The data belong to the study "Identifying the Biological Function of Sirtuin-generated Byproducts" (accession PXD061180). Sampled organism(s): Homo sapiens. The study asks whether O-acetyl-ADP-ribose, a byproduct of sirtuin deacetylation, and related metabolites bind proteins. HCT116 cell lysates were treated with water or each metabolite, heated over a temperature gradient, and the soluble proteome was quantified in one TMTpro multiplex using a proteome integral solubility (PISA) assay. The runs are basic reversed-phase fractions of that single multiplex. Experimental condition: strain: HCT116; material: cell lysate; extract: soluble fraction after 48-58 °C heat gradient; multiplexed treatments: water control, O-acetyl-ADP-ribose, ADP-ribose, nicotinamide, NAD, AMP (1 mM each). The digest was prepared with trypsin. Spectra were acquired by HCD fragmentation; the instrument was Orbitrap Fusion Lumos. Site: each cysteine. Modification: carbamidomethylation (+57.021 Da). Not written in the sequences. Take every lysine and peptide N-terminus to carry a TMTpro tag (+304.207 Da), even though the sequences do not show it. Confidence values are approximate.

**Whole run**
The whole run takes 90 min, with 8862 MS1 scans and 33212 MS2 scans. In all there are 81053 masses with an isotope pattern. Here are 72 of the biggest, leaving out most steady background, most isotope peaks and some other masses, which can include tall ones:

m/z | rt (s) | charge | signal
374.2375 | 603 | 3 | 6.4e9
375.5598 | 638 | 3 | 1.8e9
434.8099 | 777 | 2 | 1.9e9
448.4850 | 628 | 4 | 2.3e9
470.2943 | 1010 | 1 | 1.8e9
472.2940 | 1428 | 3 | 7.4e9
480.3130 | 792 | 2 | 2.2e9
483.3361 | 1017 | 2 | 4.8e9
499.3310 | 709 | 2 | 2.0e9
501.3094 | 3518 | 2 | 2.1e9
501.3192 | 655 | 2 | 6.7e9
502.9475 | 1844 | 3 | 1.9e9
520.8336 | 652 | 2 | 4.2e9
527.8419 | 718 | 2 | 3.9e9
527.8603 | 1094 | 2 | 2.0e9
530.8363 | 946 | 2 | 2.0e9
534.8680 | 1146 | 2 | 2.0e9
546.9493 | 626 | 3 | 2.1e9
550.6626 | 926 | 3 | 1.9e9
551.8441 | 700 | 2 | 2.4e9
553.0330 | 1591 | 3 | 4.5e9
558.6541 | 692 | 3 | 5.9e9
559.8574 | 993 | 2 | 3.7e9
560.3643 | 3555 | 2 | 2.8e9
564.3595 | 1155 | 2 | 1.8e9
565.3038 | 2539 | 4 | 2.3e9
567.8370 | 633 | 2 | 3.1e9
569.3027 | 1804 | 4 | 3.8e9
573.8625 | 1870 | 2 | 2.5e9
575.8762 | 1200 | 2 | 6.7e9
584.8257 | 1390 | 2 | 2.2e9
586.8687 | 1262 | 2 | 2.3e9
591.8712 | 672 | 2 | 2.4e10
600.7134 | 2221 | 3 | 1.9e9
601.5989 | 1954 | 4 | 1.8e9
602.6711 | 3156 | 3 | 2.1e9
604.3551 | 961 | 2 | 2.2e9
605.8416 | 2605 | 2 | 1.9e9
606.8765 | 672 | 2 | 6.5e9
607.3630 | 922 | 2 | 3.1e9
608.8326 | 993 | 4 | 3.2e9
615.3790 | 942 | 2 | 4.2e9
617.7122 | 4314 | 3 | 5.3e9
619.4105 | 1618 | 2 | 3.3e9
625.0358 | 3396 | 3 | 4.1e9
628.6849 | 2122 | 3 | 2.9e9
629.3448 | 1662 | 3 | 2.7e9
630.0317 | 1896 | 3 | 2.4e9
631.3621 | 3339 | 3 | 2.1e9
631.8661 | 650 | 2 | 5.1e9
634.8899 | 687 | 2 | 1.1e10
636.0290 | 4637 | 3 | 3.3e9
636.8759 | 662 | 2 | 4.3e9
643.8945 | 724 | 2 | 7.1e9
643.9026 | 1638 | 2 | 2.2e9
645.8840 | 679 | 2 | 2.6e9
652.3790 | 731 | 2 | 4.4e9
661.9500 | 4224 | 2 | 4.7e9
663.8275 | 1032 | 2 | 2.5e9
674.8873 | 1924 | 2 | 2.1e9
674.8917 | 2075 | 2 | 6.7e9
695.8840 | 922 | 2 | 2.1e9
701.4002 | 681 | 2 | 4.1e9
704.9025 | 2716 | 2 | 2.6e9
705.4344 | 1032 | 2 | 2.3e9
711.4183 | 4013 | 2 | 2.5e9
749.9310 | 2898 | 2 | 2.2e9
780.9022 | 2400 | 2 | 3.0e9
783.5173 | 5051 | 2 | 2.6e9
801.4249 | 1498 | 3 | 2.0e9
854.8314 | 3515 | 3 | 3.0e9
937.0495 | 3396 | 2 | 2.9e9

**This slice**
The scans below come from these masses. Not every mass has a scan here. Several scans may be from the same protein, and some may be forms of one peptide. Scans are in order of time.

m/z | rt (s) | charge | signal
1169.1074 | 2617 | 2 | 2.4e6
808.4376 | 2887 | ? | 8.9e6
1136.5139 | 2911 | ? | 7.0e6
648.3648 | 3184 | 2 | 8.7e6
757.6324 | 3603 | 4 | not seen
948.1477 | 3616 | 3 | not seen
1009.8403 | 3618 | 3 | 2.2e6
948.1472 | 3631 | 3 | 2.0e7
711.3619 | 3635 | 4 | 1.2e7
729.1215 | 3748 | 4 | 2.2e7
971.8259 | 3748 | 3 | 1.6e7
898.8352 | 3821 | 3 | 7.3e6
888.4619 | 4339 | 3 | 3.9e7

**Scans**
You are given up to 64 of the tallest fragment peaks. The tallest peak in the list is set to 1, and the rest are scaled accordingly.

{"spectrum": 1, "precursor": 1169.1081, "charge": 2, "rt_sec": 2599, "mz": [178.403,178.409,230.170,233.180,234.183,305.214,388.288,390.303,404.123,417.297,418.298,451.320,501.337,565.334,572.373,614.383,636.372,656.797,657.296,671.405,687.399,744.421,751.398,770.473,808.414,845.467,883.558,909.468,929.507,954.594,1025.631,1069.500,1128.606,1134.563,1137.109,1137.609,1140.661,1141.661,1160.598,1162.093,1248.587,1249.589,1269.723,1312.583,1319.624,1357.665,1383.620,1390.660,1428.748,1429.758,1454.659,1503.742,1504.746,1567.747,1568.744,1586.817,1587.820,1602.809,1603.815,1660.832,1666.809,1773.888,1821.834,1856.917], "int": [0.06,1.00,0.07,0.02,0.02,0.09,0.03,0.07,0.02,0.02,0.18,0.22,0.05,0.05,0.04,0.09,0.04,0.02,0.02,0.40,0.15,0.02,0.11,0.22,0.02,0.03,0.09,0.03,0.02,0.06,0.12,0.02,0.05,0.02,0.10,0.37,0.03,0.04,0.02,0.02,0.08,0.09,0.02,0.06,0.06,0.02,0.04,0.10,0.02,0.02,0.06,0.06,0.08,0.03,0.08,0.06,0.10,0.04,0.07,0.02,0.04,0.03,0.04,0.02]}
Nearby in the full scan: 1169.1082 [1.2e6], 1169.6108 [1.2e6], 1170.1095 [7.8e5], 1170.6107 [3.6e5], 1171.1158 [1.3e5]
Peak assignments:
| m/z | ion |
|---|---|
| 451.320 | y1 |
| 614.383 | y2 |
| 671.405 | y3 |
| 770.473 | y4 |
| 883.558 | y5 |
| 954.594 | y6 |
| 1025.631 | y7 |
| 1140.661 | y8 |
| 1428.748 | y10 |
| 1586.817 | y12 |
| 418.298 | b1 |
| 565.334 | b2 |
| 636.372 | b3 |
| 751.398 | b4 |
| 808.414 | b5 |
| 909.468 | b6 |
| 1069.500 | b7 |
| 1312.583 | b9 |
| 1383.620 | b10 |
| 1454.659 | b11 |
| 1567.747 | b12 |
| 1666.809 | b13 |
| 501.337 | b2-64 |
| 572.373 | b3-64 |
| 687.399 | b4-64 |
| 744.421 | b5-64 |
| 845.467 | b6-64 |
| 1248.587 | b9-64 |
| 1319.624 | b10-64 |
| 1390.660 | b11-64 |
| 1503.742 | b12-64 |
| 1602.809 | b13-64 |
| 390.303 | a1 |
| 1137.109 | p-64^2+ |
| 1160.598 | p-17^2+ |
| 404.123 | int. CQD |
| 305.214 | intact tag |
| 1141.661 | y8 13C |
| 1249.589 | b9-64 13C |
| 1429.758 | y10 13C |
| 1504.746 | b12-64 13C |
| 1587.820 | y12 13C |
| 1603.815 | b13-64 13C |
What it could be: {"LM(+15.99)ADGTCQDAAIVGYK": "high"}

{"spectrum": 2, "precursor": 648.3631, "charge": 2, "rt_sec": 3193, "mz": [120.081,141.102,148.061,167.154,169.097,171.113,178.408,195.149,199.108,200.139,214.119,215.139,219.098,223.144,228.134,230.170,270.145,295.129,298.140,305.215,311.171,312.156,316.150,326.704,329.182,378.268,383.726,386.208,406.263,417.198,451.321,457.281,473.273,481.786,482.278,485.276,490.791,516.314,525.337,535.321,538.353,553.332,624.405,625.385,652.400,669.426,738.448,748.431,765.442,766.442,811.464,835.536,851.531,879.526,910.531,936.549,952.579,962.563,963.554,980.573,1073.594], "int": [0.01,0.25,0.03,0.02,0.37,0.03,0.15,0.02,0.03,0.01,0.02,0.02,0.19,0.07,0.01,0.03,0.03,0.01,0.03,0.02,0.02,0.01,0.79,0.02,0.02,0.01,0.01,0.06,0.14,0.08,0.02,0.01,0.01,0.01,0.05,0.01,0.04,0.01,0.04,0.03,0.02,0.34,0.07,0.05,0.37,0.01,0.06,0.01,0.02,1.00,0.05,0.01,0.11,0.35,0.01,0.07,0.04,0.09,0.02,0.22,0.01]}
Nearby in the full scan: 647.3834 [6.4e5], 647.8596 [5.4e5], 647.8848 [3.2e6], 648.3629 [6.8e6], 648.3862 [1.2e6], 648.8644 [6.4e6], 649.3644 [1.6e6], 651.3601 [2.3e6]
Peak assignments:
| m/z | ion |
|---|---|
| 148.061 | y1 |
| 219.098 | y2 |
| 316.150 | y3 |
| 417.198 | y4 |
| 406.263 | b1 |
| 553.332 | b2 |
| 652.400 | b3 |
| 766.442 | b4 |
| 879.526 | b5 |
| 980.573 | b6 |
| 298.140 | y3-18 |
| 535.321 | b2-18 |
| 748.431 | b4-18 |
| 962.563 | b6-18 |
| 963.554 | b6-17 |
| 378.268 | a1 |
| 525.337 | a2 |
| 624.405 | a3 |
| 738.448 | a4 |
| 851.531 | a5 |
| 952.579 | a6 |
| 141.102 | int. PA-28 |
| 169.097 | int. PA |
| 171.113 | int. TP-28 |
| 199.108 | int. TP |
| 200.139 | int. NI-28 |
| 214.119 | int. VN |
| 215.139 | int. IT |
| 228.134 | int. NI |
| 270.145 | int. TPA |
| 311.171 | int. NIT-18 |
| 329.182 | int. NIT |
| 120.081 | immonium F |
| 305.215 | intact tag |
What it could be: {"TFVNITPAE": "high"}

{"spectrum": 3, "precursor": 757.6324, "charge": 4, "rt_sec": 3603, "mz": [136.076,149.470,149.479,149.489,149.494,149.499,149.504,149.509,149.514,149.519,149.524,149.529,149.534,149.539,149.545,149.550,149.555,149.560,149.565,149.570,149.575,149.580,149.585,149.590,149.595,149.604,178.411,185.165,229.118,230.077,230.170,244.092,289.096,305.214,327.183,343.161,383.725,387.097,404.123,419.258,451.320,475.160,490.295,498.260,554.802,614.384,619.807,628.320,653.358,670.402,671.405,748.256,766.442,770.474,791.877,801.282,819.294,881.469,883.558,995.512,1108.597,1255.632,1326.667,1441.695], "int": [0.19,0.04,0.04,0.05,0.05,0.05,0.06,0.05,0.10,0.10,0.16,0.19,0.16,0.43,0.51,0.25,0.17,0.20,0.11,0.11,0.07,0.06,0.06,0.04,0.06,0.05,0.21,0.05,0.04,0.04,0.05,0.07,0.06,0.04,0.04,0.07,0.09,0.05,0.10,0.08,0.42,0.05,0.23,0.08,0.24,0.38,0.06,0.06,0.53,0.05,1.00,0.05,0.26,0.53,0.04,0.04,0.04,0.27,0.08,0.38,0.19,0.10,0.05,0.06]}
Against scan 1, the neutral mass is about 690.30 Da heavier. Recurring here: scan 1's y1, y2, y3, y4 and y5. Moved by the same mass: that scan's b1 to 1108.597 (b7 here), b2 to 1255.632 (b8 here), b3 to 1326.667 (b9 here), b4 to 1441.695 (b10 here).
Peak assignments:
| m/z | ion |
|---|---|
| 451.320 | y1 |
| 614.384 | y2 |
| 671.405 | y3 |
| 770.474 | y4 |
| 883.558 | y5 |
| 419.258 | b1 |
| 490.295 | b2 |
| 653.358 | b3 |
| 766.442 | b4 |
| 881.469 | b5 |
| 995.512 | b6 |
| 1108.597 | b7 |
| 1255.632 | b8 |
| 1326.667 | b9 |
| 1441.695 | b10 |
| 229.118 | int. ID |
| 230.077 | int. DN |
| 244.092 | int. QD |
| 289.096 | int. CQ |
| 343.161 | int. IDN |
| 404.123 | int. CQD |
| 475.160 | int. CQDA |
| 136.076 | immonium Y |
| 305.214 | intact tag |
What it could be: {"NAYIDNLM(+15.99)ADGTCQDAAIVGYK": "high"}

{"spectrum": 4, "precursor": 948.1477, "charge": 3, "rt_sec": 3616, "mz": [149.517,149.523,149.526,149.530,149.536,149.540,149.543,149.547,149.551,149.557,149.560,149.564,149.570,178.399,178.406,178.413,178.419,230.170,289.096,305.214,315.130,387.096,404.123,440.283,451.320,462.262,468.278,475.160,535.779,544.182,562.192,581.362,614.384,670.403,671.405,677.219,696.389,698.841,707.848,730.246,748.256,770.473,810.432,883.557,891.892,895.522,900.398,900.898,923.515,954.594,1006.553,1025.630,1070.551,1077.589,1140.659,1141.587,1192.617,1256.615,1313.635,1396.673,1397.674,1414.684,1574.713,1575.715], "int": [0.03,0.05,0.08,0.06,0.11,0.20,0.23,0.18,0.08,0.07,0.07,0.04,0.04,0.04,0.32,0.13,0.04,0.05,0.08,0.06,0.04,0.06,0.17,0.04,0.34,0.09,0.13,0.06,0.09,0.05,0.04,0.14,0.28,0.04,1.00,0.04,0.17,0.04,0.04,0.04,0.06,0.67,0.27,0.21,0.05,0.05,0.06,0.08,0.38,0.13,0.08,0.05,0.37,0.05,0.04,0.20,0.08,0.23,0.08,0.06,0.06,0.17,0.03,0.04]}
Relative to scan 3, the neutral mass is about 185.08 Da lighter. Shared peaks include that scan's y1, y2, y3, y4 and y5. Moved by the same mass: scan 3's b3 to 468.278 (b1 here), b4 to 581.362 (b2 here), b5 to 696.389 (b3 here), b6 to 810.432 (b4 here), b7 to 923.515 (b5 here).
Peak assignments:
| m/z | ion |
|---|---|
| 451.320 | y1 |
| 614.384 | y2 |
| 671.405 | y3 |
| 770.473 | y4 |
| 883.557 | y5 |
| 954.594 | y6 |
| 1025.630 | y7 |
| 1140.659 | y8 |
| 468.278 | b1 |
| 581.362 | b2 |
| 696.389 | b3 |
| 810.432 | b4 |
| 923.515 | b5 |
| 1070.551 | b6 |
| 1141.587 | b7 |
| 1256.615 | b8 |
| 1313.635 | b9 |
| 1414.684 | b10 |
| 1574.713 | b11 |
| 1006.553 | b6-64 |
| 1077.589 | b7-64 |
| 1192.617 | b8-64 |
| 1396.673 | b10-18 |
| 440.283 | a1 |
| 895.522 | a5 |
| 289.096 | int. CQ |
| 315.130 | int. QDA |
| 404.123 | int. CQD |
| 475.160 | int. CQDA |
| 305.214 | intact tag |
| 1397.674 | b10-18 13C |
| 1575.715 | b11 13C |
What it could be: {"YIDNLM(+15.99)ADGTCQDAAIVGYK": "high"}

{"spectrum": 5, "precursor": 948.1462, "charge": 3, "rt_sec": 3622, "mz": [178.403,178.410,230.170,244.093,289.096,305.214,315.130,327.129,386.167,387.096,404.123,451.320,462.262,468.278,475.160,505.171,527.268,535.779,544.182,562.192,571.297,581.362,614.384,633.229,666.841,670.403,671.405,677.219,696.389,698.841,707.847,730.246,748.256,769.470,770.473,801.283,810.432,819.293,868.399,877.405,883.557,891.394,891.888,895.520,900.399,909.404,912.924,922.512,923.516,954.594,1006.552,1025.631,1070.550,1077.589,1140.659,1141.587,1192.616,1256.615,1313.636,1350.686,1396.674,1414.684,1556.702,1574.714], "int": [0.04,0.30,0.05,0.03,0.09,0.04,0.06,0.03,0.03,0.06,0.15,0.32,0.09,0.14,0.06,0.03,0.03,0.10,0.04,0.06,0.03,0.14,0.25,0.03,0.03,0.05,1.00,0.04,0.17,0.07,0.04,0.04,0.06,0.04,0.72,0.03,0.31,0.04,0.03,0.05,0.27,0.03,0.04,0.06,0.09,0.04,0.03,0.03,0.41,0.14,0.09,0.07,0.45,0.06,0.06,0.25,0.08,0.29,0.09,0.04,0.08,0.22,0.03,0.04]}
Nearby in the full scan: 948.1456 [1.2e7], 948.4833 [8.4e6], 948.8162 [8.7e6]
The same precursor as scan 4 and at about the same time. Shared peaks include scan 4's y1, y2, y3, y4, y5, y6, y7 and y8.
Peak assignments:
| m/z | ion |
|---|---|
| 451.320 | y1 |
| 614.384 | y2 |
| 671.405 | y3 |
| 770.473 | y4 |
| 883.557 | y5 |
| 954.594 | y6 |
| 1025.631 | y7 |
| 1140.659 | y8 |
| 468.278 | b1 |
| 581.362 | b2 |
| 696.389 | b3 |
| 810.432 | b4 |
| 923.516 | b5 |
| 1070.550 | b6 |
| 1141.587 | b7 |
| 1256.615 | b8 |
| 1313.636 | b9 |
| 1414.684 | b10 |
| 1574.714 | b11 |
| 1006.552 | b6-64 |
| 1077.589 | b7-64 |
| 1192.616 | b8-64 |
| 1350.686 | b10-64 |
| 1396.674 | b10-18 |
| 1556.702 | b11-18 |
| 895.520 | a5 |
| 244.093 | int. QD |
| 289.096 | int. CQ |
| 315.130 | int. QDA |
| 386.167 | int. QDAA |
| 404.123 | int. CQD |
| 475.160 | int. CQDA |
| 505.171 | int. TCQD |
| 305.214 | intact tag |
What it could be: {"YIDNLM(+15.99)ADGTCQDAAIVGYK": "high"}

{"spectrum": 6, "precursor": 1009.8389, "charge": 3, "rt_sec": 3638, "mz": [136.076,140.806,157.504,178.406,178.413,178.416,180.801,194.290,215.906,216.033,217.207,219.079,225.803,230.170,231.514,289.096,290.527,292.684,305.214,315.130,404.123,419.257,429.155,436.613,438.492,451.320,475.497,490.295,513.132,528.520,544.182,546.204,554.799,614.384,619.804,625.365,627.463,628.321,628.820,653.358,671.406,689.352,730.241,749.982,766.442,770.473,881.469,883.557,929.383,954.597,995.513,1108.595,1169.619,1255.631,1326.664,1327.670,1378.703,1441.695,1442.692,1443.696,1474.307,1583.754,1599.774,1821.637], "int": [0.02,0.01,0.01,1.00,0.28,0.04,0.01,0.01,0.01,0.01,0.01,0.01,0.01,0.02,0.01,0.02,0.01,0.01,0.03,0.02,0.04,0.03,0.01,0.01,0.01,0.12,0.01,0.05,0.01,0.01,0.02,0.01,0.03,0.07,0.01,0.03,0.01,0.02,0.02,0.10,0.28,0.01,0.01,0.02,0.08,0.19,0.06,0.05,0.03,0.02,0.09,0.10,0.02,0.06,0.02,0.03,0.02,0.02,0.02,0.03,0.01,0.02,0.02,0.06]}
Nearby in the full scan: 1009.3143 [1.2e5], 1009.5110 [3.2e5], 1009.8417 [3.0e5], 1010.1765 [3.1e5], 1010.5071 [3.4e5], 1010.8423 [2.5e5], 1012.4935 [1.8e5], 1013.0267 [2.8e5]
The same neutral mass as scan 3, at another charge. Shared peaks include scan 3's b8, b9, b10, y1, y2, y3, y4 and y5.
Peak assignments:
| m/z | ion |
|---|---|
| 451.320 | y1 |
| 614.384 | y2 |
| 671.406 | y3 |
| 770.473 | y4 |
| 883.557 | y5 |
| 954.597 | y6 |
| 419.257 | b1 |
| 490.295 | b2 |
| 653.358 | b3 |
| 766.442 | b4 |
| 881.469 | b5 |
| 995.513 | b6 |
| 1108.595 | b7 |
| 1255.631 | b8 |
| 1326.664 | b9 |
| 1441.695 | b10 |
| 1599.774 | b12 |
| 625.365 | a3 |
| 219.079 | int. M(+15.99)A |
| 289.096 | int. CQ |
| 315.130 | int. QDA |
| 404.123 | int. CQD |
| 136.076 | immonium Y |
| 305.214 | intact tag |
| 1442.692 | b10 13C |
| 1443.696 | b10 13C2 |
What it could be: {"NAYIDNLM(+15.99)ADGTCQDAAIVGYK": "high"}

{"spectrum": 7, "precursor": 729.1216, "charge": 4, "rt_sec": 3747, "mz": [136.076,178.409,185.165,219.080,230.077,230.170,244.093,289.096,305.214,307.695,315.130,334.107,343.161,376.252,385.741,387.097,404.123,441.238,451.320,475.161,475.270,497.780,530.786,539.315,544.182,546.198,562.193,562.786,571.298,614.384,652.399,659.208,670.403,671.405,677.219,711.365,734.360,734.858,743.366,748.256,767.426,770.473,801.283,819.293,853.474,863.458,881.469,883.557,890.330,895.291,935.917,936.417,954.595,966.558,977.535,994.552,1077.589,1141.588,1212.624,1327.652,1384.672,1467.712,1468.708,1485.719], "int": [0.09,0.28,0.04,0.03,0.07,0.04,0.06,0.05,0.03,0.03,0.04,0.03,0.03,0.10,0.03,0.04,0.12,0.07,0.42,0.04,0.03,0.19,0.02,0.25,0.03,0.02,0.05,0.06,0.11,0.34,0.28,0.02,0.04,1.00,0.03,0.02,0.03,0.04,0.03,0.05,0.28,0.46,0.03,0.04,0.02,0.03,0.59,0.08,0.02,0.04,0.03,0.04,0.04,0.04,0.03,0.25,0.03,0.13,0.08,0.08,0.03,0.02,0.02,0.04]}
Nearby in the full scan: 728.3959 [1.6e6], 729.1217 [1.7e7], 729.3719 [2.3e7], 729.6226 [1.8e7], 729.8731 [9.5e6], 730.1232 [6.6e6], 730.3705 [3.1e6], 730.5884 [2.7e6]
Against scan 4, the neutral mass is about 71.04 Da heavier. The peaks in common include scan 4's y1, y2, y3, y4, y5 and y6. Moved by the same mass: scan 4's b1 to 539.315 (b2 here), b2 to 652.399 (b3 here), b3 to 767.426 (b4 here), b4 to 881.469 (b5 here), b5 to 994.552 (b6 here).
Peak assignments:
| m/z | ion |
|---|---|
| 451.320 | y1 |
| 614.384 | y2 |
| 307.695 | y2^2+ |
| 671.405 | y3 |
| 770.473 | y4 |
| 385.741 | y4^2+ |
| 883.557 | y5 |
| 954.595 | y6 |
| 376.252 | b1 |
| 539.315 | b2 |
| 652.399 | b3 |
| 767.426 | b4 |
| 881.469 | b5 |
| 994.552 | b6 |
| 1141.588 | b7 |
| 1212.624 | b8 |
| 1327.652 | b9 |
| 1384.672 | b10 |
| 1485.719 | b11 |
| 863.458 | b5-18 |
| 977.535 | b6-17 |
| 1077.589 | b7-64 |
| 1467.712 | b11-18 |
| 1468.708 | b11-17 |
| 853.474 | a5 |
| 966.558 | a6 |
| 219.080 | int. M(+15.99)A |
| 230.077 | int. DN |
| 244.093 | int. QD |
| 289.096 | int. CQ |
| 315.130 | int. QDA |
| 334.107 | int. M(+15.99)AD |
| 343.161 | int. IDN |
| 404.123 | int. CQD |
| 475.161 | int. CQDA |
| 136.076 | immonium Y |
| 305.214 | intact tag |
What it could be: {"AYIDNLM(+15.99)ADGTCQDAAIVGYK": "high"}

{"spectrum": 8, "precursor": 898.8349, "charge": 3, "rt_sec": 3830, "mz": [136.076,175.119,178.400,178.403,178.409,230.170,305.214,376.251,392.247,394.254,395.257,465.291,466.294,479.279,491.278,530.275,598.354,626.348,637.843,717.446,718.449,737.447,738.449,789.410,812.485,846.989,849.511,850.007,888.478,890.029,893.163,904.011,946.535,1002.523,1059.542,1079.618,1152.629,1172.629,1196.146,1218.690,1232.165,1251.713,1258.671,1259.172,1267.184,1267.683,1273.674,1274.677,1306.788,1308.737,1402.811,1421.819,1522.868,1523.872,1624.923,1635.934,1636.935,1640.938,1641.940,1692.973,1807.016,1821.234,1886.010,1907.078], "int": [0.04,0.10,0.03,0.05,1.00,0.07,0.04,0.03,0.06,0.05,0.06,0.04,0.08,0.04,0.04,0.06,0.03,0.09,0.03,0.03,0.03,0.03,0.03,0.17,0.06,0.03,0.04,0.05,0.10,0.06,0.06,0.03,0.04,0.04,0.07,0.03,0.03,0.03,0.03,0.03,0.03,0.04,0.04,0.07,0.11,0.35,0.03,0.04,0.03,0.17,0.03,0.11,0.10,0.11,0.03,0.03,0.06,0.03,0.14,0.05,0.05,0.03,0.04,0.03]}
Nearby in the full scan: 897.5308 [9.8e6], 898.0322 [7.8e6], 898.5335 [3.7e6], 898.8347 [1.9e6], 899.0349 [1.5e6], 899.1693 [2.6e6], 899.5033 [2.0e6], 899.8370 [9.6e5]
Peak assignments:
| m/z | ion |
|---|---|
| 175.119 | y1 |
| 1251.713 | y8 |
| 1308.737 | y9 |
| 1421.819 | y10 |
| 1522.868 | y11 |
| 1692.973 | y13 |
| 846.989 | y13^2+ |
| 1807.016 | y14 |
| 904.011 | y14^2+ |
| 392.247 | b1 |
| 479.279 | b2 |
| 626.348 | b3 |
| 789.410 | b4 |
| 888.478 | b5 |
| 1002.523 | b6 |
| 1059.542 | b7 |
| 1172.629 | b8 |
| 1273.674 | b9 |
| 598.354 | a3 |
| 893.163 | p-17^3+ |
| 136.076 | immonium Y |
| 305.214 | intact tag |
| 1274.677 | b9 13C |
| 1523.872 | y11 13C |
What it could be: {"SSFYVNGLTLGGQKCSVIR": "high"}

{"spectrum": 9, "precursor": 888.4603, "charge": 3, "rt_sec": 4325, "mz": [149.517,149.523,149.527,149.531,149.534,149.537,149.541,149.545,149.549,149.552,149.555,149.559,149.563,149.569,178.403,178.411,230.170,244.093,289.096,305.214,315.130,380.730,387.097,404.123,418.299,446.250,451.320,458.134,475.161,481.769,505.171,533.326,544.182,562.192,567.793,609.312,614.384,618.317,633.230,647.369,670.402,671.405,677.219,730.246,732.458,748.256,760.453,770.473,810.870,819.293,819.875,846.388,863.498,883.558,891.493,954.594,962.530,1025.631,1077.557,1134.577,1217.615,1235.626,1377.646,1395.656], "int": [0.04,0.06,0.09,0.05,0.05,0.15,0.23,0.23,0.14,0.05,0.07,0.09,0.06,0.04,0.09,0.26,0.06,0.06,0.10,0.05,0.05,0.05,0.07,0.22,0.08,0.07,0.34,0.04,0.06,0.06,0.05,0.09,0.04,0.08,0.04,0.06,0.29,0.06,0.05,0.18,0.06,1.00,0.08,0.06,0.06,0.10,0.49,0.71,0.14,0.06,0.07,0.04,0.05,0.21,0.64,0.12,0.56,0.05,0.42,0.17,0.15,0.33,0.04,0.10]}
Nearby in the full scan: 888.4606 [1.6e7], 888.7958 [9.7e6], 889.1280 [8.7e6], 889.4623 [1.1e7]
Compared with scan 5, the neutral mass is about 179.06 Da lighter. Shared peaks include scan 5's y1, y2, y3, y4, y5, y6 and y7. Shifted by that mass: scan 5's b6 to 891.493 (b5 here), b7 to 962.530 (b6 here), b8 to 1077.557 (b7 here), b9 to 1134.577 (b8 here), b10 to 1235.626 (b9 here).
Peak assignments:
| m/z | ion |
|---|---|
| 451.320 | y1 |
| 614.384 | y2 |
| 671.405 | y3 |
| 770.473 | y4 |
| 883.558 | y5 |
| 954.594 | y6 |
| 1025.631 | y7 |
| 418.299 | b1 |
| 533.326 | b2 |
| 647.369 | b3 |
| 760.453 | b4 |
| 891.493 | b5 |
| 962.530 | b6 |
| 1077.557 | b7 |
| 1134.577 | b8 |
| 1235.626 | b9 |
| 1395.656 | b10 |
| 1217.615 | b9-18 |
| 1377.646 | b10-18 |
| 732.458 | a4 |
| 863.498 | a5 |
| 244.093 | int. QD |
| 289.096 | int. CQ |
| 315.130 | int. QDA |
| 404.123 | int. CQD |
| 475.161 | int. CQDA |
| 505.171 | int. TCQD |
| 305.214 | intact tag |
What it could be: {"IDNLMADGTCQDAAIVGYK": "high"}

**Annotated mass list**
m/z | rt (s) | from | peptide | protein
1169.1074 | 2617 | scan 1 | LM(+15.99)ADGTCQDAAIVGYK | PFN1
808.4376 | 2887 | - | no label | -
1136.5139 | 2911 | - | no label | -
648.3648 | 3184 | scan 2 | TFVNITPAE | PFN1
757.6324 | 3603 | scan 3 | NAYIDNLM(+15.99)ADGTCQDAAIVGYK | PFN1
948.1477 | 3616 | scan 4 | YIDNLM(+15.99)ADGTCQDAAIVGYK | PFN1
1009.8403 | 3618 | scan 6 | NAYIDNLM(+15.99)ADGTCQDAAIVGYK | PFN1
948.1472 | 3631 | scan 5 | YIDNLM(+15.99)ADGTCQDAAIVGYK | PFN1
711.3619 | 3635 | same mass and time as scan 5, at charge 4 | YIDNLM(+15.99)ADGTCQDAAIVGYK | PFN1
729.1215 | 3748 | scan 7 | AYIDNLM(+15.99)ADGTCQDAAIVGYK | PFN1
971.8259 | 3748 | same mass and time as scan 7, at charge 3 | AYIDNLM(+15.99)ADGTCQDAAIVGYK | PFN1
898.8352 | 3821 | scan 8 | SSFYVNGLTLGGQKCSVIR | PFN1
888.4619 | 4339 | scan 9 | IDNLMADGTCQDAAIVGYK | PFN1

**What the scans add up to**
- Scans 1, 2, 3, 4, 5, 6, 7, 8 and 9: 7 peptides of Profilin-1 (PFN1, P07737). These scans cover residues 5-26, 39-47 and 57-75 of its 140 residues.